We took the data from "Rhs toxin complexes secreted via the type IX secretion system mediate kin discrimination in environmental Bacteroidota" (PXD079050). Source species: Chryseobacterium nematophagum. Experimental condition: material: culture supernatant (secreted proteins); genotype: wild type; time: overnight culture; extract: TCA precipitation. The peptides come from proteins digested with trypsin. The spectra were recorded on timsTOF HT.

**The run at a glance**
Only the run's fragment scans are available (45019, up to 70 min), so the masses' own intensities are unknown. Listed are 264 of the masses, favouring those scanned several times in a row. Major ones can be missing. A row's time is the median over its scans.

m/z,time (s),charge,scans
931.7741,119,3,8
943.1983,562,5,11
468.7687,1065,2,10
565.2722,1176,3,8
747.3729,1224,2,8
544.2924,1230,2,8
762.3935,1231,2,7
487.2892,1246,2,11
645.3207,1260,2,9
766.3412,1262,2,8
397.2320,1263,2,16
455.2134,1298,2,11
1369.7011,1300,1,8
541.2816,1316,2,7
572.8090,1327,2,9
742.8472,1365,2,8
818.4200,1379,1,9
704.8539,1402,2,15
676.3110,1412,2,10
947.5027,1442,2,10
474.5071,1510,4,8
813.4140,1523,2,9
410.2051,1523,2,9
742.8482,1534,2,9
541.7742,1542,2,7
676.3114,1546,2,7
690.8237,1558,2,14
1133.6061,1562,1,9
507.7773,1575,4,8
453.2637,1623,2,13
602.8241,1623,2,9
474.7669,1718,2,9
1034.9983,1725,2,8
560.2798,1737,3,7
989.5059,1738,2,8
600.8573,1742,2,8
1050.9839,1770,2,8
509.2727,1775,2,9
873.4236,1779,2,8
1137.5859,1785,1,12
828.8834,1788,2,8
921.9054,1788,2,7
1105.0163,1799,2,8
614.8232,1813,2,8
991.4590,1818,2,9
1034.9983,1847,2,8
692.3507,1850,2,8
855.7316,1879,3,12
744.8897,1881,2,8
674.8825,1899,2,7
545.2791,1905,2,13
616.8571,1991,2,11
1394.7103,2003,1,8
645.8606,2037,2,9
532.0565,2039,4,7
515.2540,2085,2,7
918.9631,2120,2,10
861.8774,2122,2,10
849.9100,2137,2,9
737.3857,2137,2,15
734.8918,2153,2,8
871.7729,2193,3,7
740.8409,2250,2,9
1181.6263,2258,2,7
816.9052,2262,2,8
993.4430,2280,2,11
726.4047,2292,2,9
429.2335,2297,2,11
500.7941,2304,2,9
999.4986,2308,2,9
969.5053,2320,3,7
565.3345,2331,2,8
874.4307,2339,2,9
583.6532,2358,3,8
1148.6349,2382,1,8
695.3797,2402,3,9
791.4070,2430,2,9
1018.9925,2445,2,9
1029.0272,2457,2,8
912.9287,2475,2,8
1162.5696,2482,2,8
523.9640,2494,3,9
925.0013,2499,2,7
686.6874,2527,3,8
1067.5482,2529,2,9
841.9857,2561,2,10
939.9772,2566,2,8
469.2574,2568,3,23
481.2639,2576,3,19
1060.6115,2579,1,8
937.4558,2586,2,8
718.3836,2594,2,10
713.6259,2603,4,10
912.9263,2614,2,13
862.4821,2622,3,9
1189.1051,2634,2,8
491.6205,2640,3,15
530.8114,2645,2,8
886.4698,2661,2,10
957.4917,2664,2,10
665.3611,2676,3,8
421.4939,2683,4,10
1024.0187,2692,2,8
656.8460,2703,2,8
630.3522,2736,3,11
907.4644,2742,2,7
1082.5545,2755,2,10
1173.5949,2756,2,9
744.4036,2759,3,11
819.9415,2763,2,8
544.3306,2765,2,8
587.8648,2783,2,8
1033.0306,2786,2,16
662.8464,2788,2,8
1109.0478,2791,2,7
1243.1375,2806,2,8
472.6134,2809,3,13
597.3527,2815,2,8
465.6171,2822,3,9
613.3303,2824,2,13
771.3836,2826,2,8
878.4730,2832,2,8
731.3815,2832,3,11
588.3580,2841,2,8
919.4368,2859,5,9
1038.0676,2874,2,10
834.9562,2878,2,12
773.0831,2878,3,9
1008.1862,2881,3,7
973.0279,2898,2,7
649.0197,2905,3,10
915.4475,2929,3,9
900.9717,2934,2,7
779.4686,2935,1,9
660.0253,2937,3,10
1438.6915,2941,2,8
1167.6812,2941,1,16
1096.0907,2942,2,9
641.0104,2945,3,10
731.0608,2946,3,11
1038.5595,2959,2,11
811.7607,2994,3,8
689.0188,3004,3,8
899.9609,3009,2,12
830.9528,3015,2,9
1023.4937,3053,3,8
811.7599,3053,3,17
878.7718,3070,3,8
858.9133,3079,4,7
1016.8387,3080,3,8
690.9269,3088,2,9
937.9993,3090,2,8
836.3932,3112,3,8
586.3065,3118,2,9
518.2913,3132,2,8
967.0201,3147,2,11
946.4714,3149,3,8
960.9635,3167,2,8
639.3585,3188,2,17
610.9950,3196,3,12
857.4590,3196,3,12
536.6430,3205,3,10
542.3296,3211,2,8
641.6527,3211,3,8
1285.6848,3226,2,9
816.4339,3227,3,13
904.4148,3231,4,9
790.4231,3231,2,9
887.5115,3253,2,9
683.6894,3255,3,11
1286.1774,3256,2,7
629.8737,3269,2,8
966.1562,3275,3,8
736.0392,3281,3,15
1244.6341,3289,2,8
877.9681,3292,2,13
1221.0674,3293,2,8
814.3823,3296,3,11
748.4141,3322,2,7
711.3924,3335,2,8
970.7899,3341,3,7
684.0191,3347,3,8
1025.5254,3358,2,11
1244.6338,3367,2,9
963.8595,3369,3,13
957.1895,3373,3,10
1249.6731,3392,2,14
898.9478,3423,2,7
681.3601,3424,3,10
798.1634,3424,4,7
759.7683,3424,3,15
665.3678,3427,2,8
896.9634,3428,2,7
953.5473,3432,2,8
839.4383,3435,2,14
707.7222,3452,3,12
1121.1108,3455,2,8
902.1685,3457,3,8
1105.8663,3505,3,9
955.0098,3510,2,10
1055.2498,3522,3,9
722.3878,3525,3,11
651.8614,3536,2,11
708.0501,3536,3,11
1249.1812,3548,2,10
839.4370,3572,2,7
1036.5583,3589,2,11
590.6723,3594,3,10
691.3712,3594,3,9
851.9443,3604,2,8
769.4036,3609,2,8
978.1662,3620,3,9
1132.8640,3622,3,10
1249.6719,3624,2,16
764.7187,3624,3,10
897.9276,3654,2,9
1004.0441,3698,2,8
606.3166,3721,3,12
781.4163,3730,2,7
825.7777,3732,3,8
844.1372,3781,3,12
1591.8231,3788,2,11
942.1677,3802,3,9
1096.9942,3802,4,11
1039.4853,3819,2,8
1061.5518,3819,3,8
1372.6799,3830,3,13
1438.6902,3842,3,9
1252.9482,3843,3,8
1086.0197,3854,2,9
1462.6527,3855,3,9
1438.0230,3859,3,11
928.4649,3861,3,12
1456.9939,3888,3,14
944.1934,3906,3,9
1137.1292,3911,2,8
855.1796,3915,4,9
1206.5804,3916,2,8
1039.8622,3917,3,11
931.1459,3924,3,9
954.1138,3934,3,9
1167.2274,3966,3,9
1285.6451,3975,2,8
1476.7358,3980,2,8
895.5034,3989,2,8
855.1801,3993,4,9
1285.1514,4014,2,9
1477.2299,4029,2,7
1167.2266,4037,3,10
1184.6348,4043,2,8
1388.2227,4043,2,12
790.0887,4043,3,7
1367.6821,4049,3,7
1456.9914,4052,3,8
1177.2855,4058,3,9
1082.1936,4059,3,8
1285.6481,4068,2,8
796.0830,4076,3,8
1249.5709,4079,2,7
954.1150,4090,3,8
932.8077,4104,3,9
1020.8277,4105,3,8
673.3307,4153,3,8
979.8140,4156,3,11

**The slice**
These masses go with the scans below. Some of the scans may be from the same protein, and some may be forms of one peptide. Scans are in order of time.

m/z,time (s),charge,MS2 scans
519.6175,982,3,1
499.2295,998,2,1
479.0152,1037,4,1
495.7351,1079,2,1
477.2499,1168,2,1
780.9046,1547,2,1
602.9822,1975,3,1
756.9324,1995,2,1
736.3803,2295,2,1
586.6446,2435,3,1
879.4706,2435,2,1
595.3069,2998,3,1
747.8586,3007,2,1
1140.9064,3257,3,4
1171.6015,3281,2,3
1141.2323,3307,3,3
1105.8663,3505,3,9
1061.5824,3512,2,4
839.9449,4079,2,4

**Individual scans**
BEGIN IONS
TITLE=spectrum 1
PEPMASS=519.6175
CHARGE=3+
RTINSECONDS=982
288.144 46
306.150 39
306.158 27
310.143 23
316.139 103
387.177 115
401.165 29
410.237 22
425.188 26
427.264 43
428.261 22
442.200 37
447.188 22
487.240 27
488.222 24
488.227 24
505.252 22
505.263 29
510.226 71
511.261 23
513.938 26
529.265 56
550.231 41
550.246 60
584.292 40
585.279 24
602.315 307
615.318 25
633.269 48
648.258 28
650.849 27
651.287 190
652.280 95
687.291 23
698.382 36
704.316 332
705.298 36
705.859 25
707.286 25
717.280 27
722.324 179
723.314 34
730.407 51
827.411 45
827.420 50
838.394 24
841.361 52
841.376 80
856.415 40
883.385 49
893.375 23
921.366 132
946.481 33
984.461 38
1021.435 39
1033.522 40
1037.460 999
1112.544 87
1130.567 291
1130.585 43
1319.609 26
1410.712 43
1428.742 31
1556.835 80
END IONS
Identified fragments:
505.26,y4
602.32,y5
730.41,y6
946.48,y8
1033.52,y9
1130.57,y10
615.32,y11++
650.85,y12++
1428.74,y13
427.26,b4
698.38,b7
827.42,b8
1410.71,b13
705.86,b13++
488.23,y4-NH3
585.28,y5-NH3
1112.54,y10-H2O
410.24,b4-NH3
513.94,precursor-NH3+++
401.17,int. PSSE
Matches:
* KQAVPSSEKPTEQK (99%)

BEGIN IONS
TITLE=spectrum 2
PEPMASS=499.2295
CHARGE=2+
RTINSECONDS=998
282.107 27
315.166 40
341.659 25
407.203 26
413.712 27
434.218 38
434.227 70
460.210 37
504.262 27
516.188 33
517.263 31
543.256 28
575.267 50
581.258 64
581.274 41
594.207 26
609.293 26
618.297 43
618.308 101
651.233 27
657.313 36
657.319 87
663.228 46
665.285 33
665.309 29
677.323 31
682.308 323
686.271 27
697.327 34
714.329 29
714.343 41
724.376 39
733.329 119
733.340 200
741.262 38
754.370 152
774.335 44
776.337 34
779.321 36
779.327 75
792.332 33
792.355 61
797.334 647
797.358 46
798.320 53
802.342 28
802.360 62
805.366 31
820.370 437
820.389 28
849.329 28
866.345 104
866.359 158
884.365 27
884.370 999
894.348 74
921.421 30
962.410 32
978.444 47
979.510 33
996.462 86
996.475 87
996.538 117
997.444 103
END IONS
Identified fragments:
434.23,y4
581.26,y5
682.31,y6
341.66,y6++
797.33,y7
884.37,y8
665.29,b6
315.17,y3-H2O
517.26,y5-CH4SO
618.31,y6-CH4SO
733.34,y7-CH4SO
779.32,y7-H2O
820.37,y8-CH4SO
866.36,y8-H2O
Matches:
* LSDTM[Oxidation]TEGK (99%)

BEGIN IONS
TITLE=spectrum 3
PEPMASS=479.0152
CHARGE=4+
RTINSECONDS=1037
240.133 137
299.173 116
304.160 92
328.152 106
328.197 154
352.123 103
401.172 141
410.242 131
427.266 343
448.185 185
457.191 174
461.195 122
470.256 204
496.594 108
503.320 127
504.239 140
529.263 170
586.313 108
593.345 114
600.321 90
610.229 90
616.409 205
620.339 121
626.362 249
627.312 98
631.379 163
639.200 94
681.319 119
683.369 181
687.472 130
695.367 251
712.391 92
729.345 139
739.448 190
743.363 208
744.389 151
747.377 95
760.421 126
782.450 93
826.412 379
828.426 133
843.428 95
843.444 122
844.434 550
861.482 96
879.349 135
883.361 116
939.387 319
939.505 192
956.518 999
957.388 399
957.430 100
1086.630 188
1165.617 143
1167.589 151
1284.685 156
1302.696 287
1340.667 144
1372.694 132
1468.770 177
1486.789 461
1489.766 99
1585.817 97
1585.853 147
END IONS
Compared with scan 1, the neutral mass is about 356.20 Da heavier. Shared peaks include scan 1's b4. Shifted by that mass: that scan's y4 to 861.48 (y7 here), y6 to 1086.63 (y9 here), y8 to 1302.70 (y11 here), y10 to 1486.79 (y13 here).
Identified fragments:
503.32,y4
631.38,y5
760.42,y6
861.48,y7
1086.63,y9
1302.70,y11
695.37,y12++
1486.79,y13
1585.85,y14
328.20,b3
427.27,b4
844.43,y7-NH3
1284.69,y11-H2O
1372.69,y12-NH3
1468.77,y13-H2O
240.13,b2-NH3
410.24,b4-NH3
593.35,b6-H2O
299.17,int. QAV
328.15,int. PTE
529.26,int. PSSEK
Matches:
* KQAVPSSEKPTEQKVEK (99%)

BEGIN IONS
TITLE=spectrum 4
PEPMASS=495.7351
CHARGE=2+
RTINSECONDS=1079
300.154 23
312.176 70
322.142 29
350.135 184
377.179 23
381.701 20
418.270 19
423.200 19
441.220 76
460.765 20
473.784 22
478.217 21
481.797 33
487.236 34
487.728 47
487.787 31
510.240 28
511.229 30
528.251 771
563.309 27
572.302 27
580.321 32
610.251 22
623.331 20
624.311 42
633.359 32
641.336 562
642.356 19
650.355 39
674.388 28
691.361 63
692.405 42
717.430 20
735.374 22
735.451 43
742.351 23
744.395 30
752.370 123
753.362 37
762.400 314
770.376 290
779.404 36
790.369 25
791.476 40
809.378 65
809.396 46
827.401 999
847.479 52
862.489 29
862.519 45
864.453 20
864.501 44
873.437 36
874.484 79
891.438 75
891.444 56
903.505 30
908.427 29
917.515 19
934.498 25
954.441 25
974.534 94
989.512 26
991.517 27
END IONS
Identified fragments:
312.18,y2
441.22,y3
528.25,y4
641.34,y5
770.38,y6
827.40,y7
350.14,b3
510.24,y4-H2O
511.23,y4-NH3
623.33,y5-H2O
624.31,y5-NH3
752.37,y6-H2O
753.36,y6-NH3
377.18,y6-NH3++
809.40,y7-H2O
322.14,a3
300.15,int. GEI
Matches:
* YGEISEHR (99%)

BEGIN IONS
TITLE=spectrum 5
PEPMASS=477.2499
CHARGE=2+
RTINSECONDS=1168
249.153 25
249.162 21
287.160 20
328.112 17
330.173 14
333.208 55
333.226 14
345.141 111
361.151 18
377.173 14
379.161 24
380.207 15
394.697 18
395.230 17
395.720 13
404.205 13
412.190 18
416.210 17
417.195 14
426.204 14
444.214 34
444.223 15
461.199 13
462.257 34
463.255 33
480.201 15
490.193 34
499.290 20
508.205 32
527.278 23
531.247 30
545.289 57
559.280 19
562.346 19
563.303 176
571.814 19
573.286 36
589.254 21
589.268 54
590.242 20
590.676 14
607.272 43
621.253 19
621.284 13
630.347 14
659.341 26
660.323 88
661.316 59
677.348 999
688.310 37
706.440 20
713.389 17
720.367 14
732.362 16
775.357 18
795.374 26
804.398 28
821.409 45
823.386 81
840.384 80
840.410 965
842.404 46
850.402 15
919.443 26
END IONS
Identified fragments:
333.21,y3
462.26,y4
563.30,y5
677.35,y6
840.41,y7
621.28,b5
720.37,b6
545.29,y5-H2O
659.34,y6-H2O
660.32,y6-NH3
330.17,y6-H2O++
823.39,y7-NH3
412.19,y7-NH3++
249.16,a2
345.14,int. NTE
361.15,int. YNT-H2O
379.16,int. YNT
417.20,int. TEVS
508.21,int. YNTE
Matches:
* IYNTEVSK (99%)

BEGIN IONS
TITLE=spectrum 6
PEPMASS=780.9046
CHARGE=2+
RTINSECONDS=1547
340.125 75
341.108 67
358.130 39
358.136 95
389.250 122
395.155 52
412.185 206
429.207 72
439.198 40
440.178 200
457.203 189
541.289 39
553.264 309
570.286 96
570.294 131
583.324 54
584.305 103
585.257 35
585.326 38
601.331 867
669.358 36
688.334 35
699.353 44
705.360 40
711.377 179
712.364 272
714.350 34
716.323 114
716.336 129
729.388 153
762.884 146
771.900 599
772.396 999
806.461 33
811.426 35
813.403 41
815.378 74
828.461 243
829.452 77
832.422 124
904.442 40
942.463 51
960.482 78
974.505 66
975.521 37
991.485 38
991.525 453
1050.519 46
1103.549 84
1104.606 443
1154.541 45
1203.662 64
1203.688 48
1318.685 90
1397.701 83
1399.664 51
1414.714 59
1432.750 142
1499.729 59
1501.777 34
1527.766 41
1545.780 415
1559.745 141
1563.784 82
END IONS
Identified fragments:
389.25,y3
601.33,y5
729.39,y6
828.46,y7
991.53,y8
1104.61,y9
1203.66,y10
1318.69,y11
1432.75,y12
358.14,b3
457.20,b4
570.29,b5
832.42,b7
960.48,b8
1414.71,b12
583.32,y5-H2O
584.31,y5-NH3
711.38,y6-H2O
712.36,y6-NH3
811.43,y7-NH3
974.51,y8-NH3
340.13,b3-H2O
341.11,b3-NH3
439.20,b4-H2O
440.18,b4-NH3
553.26,b5-NH3
716.32,b6-NH3
815.38,b7-NH3
942.46,b8-H2O
1154.54,b10-H2O
429.21,a4
771.90,precursor-H2O++
772.40,precursor-NH3++
Matches:
* QNDVLYVQPDKNK (99%)

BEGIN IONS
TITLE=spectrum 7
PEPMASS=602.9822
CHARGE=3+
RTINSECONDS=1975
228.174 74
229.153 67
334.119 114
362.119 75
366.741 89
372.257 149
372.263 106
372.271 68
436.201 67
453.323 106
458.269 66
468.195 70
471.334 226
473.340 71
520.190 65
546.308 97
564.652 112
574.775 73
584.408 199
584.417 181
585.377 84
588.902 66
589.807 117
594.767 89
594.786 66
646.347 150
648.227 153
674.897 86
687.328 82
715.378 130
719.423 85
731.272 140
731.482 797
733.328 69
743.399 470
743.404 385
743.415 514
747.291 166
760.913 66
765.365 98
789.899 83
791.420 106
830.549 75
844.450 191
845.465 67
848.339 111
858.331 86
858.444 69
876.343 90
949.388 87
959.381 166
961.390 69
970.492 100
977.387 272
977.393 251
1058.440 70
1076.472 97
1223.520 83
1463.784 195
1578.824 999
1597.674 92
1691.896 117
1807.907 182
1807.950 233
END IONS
Identified fragments:
372.26,y3
471.33,y4
584.42,y5
731.48,y6
830.55,y7
674.90,y11++
1463.78,y12
1578.82,y13
789.90,y13++
1691.90,y14
747.29,b6
876.34,b7
977.39,b8
1076.47,b9
1223.52,b10
858.33,b7-H2O
959.38,b8-H2O
1058.44,b9-H2O
949.39,a8
Matches:
* DIDDC[Carbamidomethyl]KETVFIVKPK (99%)

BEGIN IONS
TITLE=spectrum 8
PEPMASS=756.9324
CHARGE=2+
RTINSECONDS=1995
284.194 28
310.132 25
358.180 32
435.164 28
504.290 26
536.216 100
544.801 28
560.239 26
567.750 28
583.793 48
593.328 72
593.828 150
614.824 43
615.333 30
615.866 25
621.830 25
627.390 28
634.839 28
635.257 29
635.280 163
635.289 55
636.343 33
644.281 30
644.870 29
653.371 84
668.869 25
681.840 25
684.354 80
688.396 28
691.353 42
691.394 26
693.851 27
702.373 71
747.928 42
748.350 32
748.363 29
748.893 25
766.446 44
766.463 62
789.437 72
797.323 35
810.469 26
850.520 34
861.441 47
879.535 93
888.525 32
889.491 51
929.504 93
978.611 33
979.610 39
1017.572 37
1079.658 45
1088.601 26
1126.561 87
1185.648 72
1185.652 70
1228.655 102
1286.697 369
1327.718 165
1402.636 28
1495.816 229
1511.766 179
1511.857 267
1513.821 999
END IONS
Identified fragments:
688.40,y7
789.44,y8
888.53,y9
1017.57,y10
1088.60,y11
544.80,y11++
1185.65,y12
593.33,y12++
1286.70,y13
634.84,y13-H2O++
691.39,y14-H2O++
747.93,precursor-H2O++
Matches:
* LITPAEVTAIKGDGK (99%)
Probable co-eluting peptide: ALVGELNINESKPK/2 at m/z 756.42, with b8 810.47, y8 929.50, y11 1228.66, y12 1327.72

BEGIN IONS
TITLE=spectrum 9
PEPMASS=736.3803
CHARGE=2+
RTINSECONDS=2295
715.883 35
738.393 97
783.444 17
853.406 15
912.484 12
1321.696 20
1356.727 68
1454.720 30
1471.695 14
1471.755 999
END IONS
Identified fragments:
1356.73,y11
783.44,y6-NH3
912.48,y7-NH3
1471.76,precursor
Matches:
* DNAELENLIRER (60%)

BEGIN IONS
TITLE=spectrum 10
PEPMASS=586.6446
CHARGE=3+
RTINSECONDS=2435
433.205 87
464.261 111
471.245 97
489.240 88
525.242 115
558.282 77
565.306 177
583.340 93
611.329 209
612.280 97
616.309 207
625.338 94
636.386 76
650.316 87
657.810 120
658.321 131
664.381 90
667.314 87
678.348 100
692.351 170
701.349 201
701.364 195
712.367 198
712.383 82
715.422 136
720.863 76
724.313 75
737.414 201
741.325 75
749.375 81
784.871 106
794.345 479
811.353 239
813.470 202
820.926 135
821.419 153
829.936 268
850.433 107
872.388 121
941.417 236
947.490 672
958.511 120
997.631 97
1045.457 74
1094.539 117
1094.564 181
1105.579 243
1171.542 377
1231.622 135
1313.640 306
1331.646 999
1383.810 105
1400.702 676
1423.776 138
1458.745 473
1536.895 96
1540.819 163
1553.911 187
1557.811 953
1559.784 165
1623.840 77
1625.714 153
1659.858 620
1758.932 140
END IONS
Identified fragments:
650.32,y5
749.38,y6
850.43,y7
947.49,y8
1094.56,y9
1231.62,y10
616.31,y10++
1458.75,y12
1557.81,y13
829.94,y14++
664.38,b6
720.86,y12-H2O++
820.93,y14-H2O++
821.42,y14-NH3++
636.39,a6
464.26,int. VNIH
Matches:
* VTVNIHFPTVEDMKK (99%)

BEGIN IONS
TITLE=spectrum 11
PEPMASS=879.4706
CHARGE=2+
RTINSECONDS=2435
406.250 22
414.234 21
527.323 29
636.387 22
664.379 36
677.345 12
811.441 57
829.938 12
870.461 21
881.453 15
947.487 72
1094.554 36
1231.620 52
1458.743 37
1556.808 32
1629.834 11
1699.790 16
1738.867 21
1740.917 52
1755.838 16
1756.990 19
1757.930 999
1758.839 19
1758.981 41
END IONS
Same neutral mass as scan 10, at another charge and at about the same time. Recurring here: that scan's b6, y8, y9, y10, y12 and y14++.
Identified fragments:
406.25,y3
947.49,y8
1094.55,y9
1231.62,y10
1458.74,y12
829.94,y14++
414.23,b4
527.32,b5
664.38,b6
811.44,b7
636.39,a6
870.46,precursor-H2O++
1757.93,precursor
Matches:
* VTVNIHFPTVEDMKK (99%)

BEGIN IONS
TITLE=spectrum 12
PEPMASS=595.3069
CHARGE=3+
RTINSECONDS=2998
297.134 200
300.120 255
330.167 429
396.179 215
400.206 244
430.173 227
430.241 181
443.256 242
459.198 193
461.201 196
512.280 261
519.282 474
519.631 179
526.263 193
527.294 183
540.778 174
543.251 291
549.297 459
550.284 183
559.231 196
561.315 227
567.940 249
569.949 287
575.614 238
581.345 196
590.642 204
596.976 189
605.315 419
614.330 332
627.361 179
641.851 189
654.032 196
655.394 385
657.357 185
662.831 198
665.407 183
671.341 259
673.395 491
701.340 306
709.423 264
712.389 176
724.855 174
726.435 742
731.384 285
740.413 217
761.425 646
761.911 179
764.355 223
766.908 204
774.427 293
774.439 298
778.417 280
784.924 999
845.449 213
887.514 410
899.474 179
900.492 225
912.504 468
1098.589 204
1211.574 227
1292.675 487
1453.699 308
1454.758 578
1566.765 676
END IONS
Identified fragments:
430.24,y3
655.39,y5
726.44,y6
912.50,y7
1098.59,y8
671.34,y10++
1454.76,y11
330.17,b3
443.26,b4
605.32,y9-NH3++
662.83,y10-NH3++
430.17,int. DQW
Matches:
* SELLDQWWAPKPWK (99%)

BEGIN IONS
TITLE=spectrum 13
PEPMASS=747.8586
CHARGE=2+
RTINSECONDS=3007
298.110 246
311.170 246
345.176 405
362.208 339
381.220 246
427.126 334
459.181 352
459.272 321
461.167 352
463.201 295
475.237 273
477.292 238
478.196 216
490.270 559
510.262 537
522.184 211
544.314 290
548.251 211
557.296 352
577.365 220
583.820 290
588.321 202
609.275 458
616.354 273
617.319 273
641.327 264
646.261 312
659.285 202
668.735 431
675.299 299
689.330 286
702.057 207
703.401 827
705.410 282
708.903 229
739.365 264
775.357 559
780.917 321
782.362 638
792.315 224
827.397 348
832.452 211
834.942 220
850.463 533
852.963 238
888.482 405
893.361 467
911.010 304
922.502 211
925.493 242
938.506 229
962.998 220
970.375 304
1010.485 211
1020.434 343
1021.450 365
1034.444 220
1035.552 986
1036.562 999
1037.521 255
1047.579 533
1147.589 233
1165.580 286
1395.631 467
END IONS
Identified fragments:
362.21,y3
703.40,y6
850.46,y7
1036.56,y8
1165.58,y9
1395.63,y11
459.18,b4
792.32,b6
1020.43,b8
345.18,y3-NH3
832.45,y7-H2O
510.26,y8-NH3++
1147.59,y9-H2O
689.33,y11-H2O++
463.20,int. EWF
Matches:
* VDDEWFEVITNK (99%)

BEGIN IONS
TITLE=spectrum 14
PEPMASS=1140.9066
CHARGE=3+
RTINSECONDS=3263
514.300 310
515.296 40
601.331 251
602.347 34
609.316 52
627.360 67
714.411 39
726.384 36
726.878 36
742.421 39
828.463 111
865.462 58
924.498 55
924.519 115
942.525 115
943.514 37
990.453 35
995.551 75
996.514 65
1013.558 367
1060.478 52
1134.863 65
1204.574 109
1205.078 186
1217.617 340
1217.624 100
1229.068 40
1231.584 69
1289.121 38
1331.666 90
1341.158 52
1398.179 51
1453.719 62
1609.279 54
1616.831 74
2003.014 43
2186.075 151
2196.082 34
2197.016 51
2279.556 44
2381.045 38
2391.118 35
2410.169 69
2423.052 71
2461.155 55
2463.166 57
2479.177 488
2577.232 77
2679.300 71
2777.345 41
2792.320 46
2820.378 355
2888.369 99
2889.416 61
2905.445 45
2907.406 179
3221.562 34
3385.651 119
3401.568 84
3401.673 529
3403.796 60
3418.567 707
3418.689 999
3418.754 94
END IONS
Identified fragments:
514.30,y5
601.33,y6
714.41,y7
828.46,y8
1217.62,y11
609.32,y11++
1331.67,y12
2197.02,y21
1204.57,y23++
2479.18,y24
2679.30,y26
1453.72,y28++
742.42,b7
942.53,b9
1013.56,b10
1616.83,b16
2003.01,b20
2820.38,b27
2907.41,b28
2391.12,y23-NH3
2461.16,y24-H2O
1231.58,y24-NH3++
924.52,b9-H2O
995.55,b10-H2O
2186.08,b22-H2O
2889.42,b28-H2O
1205.08,y23++ isotope
Matches:
* ISNSILNTVAPNSSAFIDASSNPEYNLSPNVGK (90%)

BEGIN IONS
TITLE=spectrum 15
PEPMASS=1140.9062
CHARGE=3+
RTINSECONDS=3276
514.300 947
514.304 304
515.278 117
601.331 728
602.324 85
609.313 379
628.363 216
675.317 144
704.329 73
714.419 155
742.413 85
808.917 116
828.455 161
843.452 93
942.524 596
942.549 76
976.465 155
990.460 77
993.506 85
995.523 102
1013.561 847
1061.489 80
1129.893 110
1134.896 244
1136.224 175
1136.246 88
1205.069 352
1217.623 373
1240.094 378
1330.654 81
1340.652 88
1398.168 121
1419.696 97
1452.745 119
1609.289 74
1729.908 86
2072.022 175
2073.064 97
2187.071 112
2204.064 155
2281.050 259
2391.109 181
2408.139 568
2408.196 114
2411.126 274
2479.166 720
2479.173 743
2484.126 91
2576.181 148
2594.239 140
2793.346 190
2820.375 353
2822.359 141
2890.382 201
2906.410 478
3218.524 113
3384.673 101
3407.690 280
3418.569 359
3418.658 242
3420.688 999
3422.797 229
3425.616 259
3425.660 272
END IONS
The same precursor as scan 14 and at about the same time. Shared peaks include scan 14's b27, y5, y6, y7, y8, y11, y11++ and y24.
Identified fragments:
514.30,y5
601.33,y6
714.42,y7
828.46,y8
1217.62,y11
609.31,y11++
976.47,y18++
2408.14,y23
2479.17,y24
1240.09,y24++
2793.35,y27
2906.41,y28
515.28,b5
628.36,b6
742.41,b7
843.45,b8
942.52,b9
1013.56,b10
1729.91,b17
2204.06,b22
2820.38,b27
2391.11,y23-NH3
1452.75,b15-NH3
2072.02,b21-H2O
2187.07,b22-NH3
2576.18,b25-NH3
2890.38,b28-NH3
1134.90,precursor-H2O+++
3420.69,precursor
704.33,int. PEYNLS
Matches:
* ISNSILNTVAPNSSAFIDASSNPEYNLSPNVGK (90%)

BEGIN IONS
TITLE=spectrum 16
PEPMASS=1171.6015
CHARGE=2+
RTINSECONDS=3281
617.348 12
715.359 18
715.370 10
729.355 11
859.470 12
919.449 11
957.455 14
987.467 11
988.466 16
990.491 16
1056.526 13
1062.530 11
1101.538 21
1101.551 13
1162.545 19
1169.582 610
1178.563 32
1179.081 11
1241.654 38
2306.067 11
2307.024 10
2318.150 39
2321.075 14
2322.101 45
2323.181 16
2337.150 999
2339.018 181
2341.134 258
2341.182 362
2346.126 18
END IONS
Identified fragments:
617.35,y5
859.47,y7
1241.65,y11
715.36,b7
988.47,b10
1101.54,b11
Matches:
* ATSVEQVSADIPEGVEIITMPR (60%)

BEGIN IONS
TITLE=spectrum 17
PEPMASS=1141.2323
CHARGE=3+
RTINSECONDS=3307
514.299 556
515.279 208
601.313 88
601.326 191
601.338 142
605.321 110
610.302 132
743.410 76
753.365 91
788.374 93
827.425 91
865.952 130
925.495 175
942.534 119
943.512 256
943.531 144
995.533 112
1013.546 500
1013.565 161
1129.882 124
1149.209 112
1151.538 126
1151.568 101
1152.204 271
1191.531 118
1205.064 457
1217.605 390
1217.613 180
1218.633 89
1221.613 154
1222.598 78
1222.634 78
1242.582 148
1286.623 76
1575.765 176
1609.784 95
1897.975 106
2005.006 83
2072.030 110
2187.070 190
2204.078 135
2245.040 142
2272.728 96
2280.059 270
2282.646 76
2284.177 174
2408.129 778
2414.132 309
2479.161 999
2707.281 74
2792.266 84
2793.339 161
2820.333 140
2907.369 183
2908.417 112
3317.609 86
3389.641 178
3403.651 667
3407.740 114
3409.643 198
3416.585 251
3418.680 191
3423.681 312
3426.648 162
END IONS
Identified fragments:
514.30,y5
601.33,y6
1217.61,y11
753.37,y14++
2408.13,y23
2479.16,y24
2907.37,y28
515.28,b5
943.51,b9
2908.42,b28
827.43,b8-NH3
925.50,b9-H2O
2187.07,b22-H2O
2414.13,b24-NH3
Matches:
* ISNSILN[Deamidated]TVAPNSSAFIDASSNPEYNLSPNVGK (35%)
* ISNSILNTVAPN[Deamidated]SSAFIDASSNPEYNLSPNVGK (5%)
* ISN[Deamidated]SILNTVAPNSSAFIDASSNPEYNLSPNVGK (5%)
The doubt is over which residue is modified.

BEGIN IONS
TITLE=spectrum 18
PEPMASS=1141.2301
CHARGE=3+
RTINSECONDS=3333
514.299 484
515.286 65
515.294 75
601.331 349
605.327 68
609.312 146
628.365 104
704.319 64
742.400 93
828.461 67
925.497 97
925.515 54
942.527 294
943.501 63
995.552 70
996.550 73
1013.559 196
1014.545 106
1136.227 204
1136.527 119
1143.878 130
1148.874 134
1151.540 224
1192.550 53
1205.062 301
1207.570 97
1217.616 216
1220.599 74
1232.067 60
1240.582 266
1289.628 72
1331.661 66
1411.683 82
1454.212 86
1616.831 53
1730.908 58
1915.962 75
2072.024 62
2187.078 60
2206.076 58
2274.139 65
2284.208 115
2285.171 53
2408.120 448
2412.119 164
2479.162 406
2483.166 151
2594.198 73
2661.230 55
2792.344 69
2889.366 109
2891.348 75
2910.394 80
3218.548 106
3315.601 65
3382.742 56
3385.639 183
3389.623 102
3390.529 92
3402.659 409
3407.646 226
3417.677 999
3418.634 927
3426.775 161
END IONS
Identified fragments:
514.30,y5
601.33,y6
828.46,y8
1217.62,y11
609.31,y11++
1331.66,y12
1205.06,y23++
1240.58,y24++
1454.21,y28++
515.29,b5
628.37,b6
742.40,b7
942.53,b9
1013.56,b10
1730.91,b17
2594.20,b25
3218.55,b31
1232.07,y24-NH3++
2889.37,y28-H2O
925.50,b9-NH3
995.55,b10-H2O
996.55,b10-NH3
2187.08,b22-H2O
2891.35,b28-NH3
Matches:
* ISNSILNTVAPN[Deamidated]SSAFIDASSNPEYNLSPNVGK (30%)
* ISNSILNTVAPNSSAFIDASSNPEYNLSPNVGK isolated at M+1 (25%)
* ISNSILNTVAPNSSAFIDASSN[Deamidated]PEYNLSPNVGK (10%)

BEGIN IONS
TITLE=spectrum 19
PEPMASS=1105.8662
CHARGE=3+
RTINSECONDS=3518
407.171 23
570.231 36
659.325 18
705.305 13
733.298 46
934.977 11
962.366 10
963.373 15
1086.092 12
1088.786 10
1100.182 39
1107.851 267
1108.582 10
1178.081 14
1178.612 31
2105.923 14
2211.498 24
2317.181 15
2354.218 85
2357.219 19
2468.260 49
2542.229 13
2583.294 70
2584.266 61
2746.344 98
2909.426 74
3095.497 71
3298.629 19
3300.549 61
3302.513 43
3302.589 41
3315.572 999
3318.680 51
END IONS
Identified fragments:
659.33,y6
934.98,y17++
2354.22,y22
2468.26,y23
2583.29,y24
2746.34,y25
2909.43,y26
3095.50,y27
407.17,b3
570.23,b4
733.30,b5
962.37,b7
2105.92,b18
2542.23,b22
705.31,a5
1100.18,precursor-NH3+++
3315.57,precursor
Matches:
* GYWYYDNPSTSLTGGTWRPLLLDAC[Carbamidomethyl]SPKP (90%)

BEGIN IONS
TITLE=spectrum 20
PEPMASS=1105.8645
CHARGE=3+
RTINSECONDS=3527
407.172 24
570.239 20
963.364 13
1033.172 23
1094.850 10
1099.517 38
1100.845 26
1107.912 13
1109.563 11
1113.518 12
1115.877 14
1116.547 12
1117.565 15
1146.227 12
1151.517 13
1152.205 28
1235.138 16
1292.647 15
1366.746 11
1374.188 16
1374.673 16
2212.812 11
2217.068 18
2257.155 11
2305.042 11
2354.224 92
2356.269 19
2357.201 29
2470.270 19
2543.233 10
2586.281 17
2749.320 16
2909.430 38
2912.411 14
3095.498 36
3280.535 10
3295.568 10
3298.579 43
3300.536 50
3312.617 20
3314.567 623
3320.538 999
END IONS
The same precursor as scan 19 and at about the same time. Shared peaks include that scan's b3, b4, y22, y26 and y27.
Identified fragments:
1366.75,y12
2257.16,y21
2354.22,y22
2909.43,y26
3095.50,y27
407.17,b3
570.24,b4
Matches:
* GYWYYDNPSTSLTGGTWRPLLLDAC[Carbamidomethyl]SPKP (60%)

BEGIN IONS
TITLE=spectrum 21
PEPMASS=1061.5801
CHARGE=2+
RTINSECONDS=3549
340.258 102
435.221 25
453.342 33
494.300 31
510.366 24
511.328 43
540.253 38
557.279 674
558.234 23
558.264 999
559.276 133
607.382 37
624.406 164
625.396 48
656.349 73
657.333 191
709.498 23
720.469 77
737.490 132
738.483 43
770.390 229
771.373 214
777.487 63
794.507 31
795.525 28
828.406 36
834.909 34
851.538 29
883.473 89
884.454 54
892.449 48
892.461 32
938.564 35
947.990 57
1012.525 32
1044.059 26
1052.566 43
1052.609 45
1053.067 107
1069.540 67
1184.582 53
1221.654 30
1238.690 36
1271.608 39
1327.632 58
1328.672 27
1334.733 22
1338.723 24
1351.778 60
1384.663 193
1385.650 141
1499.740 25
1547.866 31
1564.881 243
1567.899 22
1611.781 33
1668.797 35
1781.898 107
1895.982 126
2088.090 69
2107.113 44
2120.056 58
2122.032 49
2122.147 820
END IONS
Identified fragments:
557.28,y5
656.35,y6
770.39,y7
883.47,y8
1069.54,y9
1327.63,y12
1384.66,y13
1611.78,y15
1668.80,y16
834.91,y16++
1781.90,y17
947.99,y18++
340.26,b3
453.34,b4
510.37,b5
624.41,b6
737.49,b7
794.51,b8
851.54,b9
938.56,b10
1052.61,b11
1238.69,b12
1351.78,b13
1564.88,b15
540.25,y5-NH3
607.38,b6-NH3
720.47,b7-NH3
777.49,b8-NH3
1221.65,b12-NH3
1334.73,b13-NH3
1547.87,b15-NH3
709.50,a7
1052.57,precursor-NH3++
1053.07,precursor-NH3++ isotope
Matches:
* IIILGNLGGSNWINVPNNGR isolated at M+1 (90%)

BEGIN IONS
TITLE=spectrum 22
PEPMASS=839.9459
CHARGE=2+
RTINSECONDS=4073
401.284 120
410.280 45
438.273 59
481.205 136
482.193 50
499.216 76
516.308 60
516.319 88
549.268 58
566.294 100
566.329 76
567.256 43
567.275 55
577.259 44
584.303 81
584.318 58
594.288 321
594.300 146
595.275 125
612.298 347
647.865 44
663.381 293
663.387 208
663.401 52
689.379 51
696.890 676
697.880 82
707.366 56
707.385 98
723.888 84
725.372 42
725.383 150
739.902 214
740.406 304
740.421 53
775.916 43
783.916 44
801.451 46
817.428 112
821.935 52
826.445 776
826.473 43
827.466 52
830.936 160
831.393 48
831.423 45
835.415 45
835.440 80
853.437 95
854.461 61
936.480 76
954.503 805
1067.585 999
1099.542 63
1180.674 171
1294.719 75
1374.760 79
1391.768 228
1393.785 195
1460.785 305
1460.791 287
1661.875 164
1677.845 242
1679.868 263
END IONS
Identified fragments:
401.28,y3
516.32,y4
663.38,y5
826.45,y6
954.50,y7
1067.59,y8
1180.67,y9
1294.72,y10
647.87,y10++
1391.77,y11
739.90,y12++
499.22,b5
612.30,b6
725.38,b7
853.44,b8
936.48,y7-H2O
1460.79,y12-H2O
481.21,b5-H2O
482.19,b5-NH3
594.29,b6-H2O
595.28,b6-NH3
707.37,b7-H2O
835.44,b8-H2O
584.30,a6
830.94,precursor-H2O++
831.42,precursor-NH3++
438.27,int. PNIL
566.33,int. PNILQ
740.41,y12++ isotope
Matches:
* EASPNILQYFDILR (99%)

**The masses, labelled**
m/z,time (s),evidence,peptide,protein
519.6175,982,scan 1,KQAVPSSEKPTEQK,Dihydrolipoamide acetyltransferase component of pyruvate dehydrogenase complex (A0A3M7LB03)
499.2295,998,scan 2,LSDTM[Oxidation]TEGK,Dihydrolipoamide acetyltransferase component of pyruvate dehydrogenase complex (A0A3M7LB03)
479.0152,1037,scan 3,KQAVPSSEKPTEQKVEK,Dihydrolipoamide acetyltransferase component of pyruvate dehydrogenase complex (A0A3M7LB03)
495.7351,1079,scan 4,YGEISEHR,SRPBCC domain-containing protein (A0A3M7LDZ8)
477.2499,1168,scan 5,IYNTEVSK,SRPBCC domain-containing protein (A0A3M7LDZ8)
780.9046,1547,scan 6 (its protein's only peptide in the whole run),QNDVLYVQPDKNK,Polysaccharide export protein (A0A3M7LCQ0) (rests on one peptide)
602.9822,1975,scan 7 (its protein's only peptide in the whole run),DIDDC[Carbamidomethyl]KETVFIVKPK,Uncharacterized protein (A0A3M7L5R2) (rests on one peptide)
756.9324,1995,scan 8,LITPAEVTAIKGDGK,Ferredoxin--NADP reductase (A0A3M7LAA7)
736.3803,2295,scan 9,DNAELENLIRER (uncertain),-
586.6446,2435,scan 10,VTVNIHFPTVEDMKK,SRPBCC domain-containing protein (A0A3M7LDZ8)
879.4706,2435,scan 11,VTVNIHFPTVEDMKK,SRPBCC domain-containing protein (A0A3M7LDZ8)
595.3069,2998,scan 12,SELLDQWWAPKPWK,SRPBCC domain-containing protein (A0A3M7LDZ8)
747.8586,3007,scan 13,VDDEWFEVITNK,Ferredoxin--NADP reductase (A0A3M7LAA7)
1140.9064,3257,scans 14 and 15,ISNSILNTVAPNSSAFIDASSNPEYNLSPNVGK,Uncharacterized protein (A0A3M7LAI7)
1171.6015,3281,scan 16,ATSVEQVSADIPEGVEIITMPR (uncertain),"Dihydrolipoamide acetyltransferase component of pyruvate dehydrogenase complex (A0A3M7LB03), if the peptide is right"
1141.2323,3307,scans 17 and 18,ISNSILN[Deamidated]TVAPNSSAFIDASSNPEYNLSPNVGK (only a guess),"Uncharacterized protein (A0A3M7LAI7), if the peptide is right"
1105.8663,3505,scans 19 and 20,GYWYYDNPSTSLTGGTWRPLLLDAC[Carbamidomethyl]SPKP,Uncharacterized protein (A0A3M7LAI7)
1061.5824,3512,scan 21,IIILGNLGGSNWINVPNNGR isolated at M+1,Uncharacterized protein (A0A3M7LFH3)
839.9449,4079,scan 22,EASPNILQYFDILR,dapA

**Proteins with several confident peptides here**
- Scans 1, 2 and 3: 3 peptides of Dihydrolipoamide acetyltransferase component of pyruvate dehydrogenase complex (D1632_10155, A0A3M7LB03). These scans cover residues 10-18 and 214-230 of its 531 residues. Scan 16 may belong here too.
- Scans 4, 5, 10, 11 and 12: 4 peptides of SRPBCC domain-containing protein (D1632_03070, A0A3M7LDZ8). These scans cover residues 21-28, 36-49, 81-88 and 125-139 of its 163 residues.
- Scans 8 and 13: 2 peptides of Ferredoxin--NADP reductase (D1632_15235, A0A3M7LAA7). These scans cover residues 92-103 and 207-221 of its 351 residues.
- Scans 14, 15 and 19: 2 peptides of Uncharacterized protein (D1632_15970, A0A3M7LAI7). These scans cover residues 28-60 and 116-144 of its 144 residues. Scans 17, 18 and 20 may belong here too.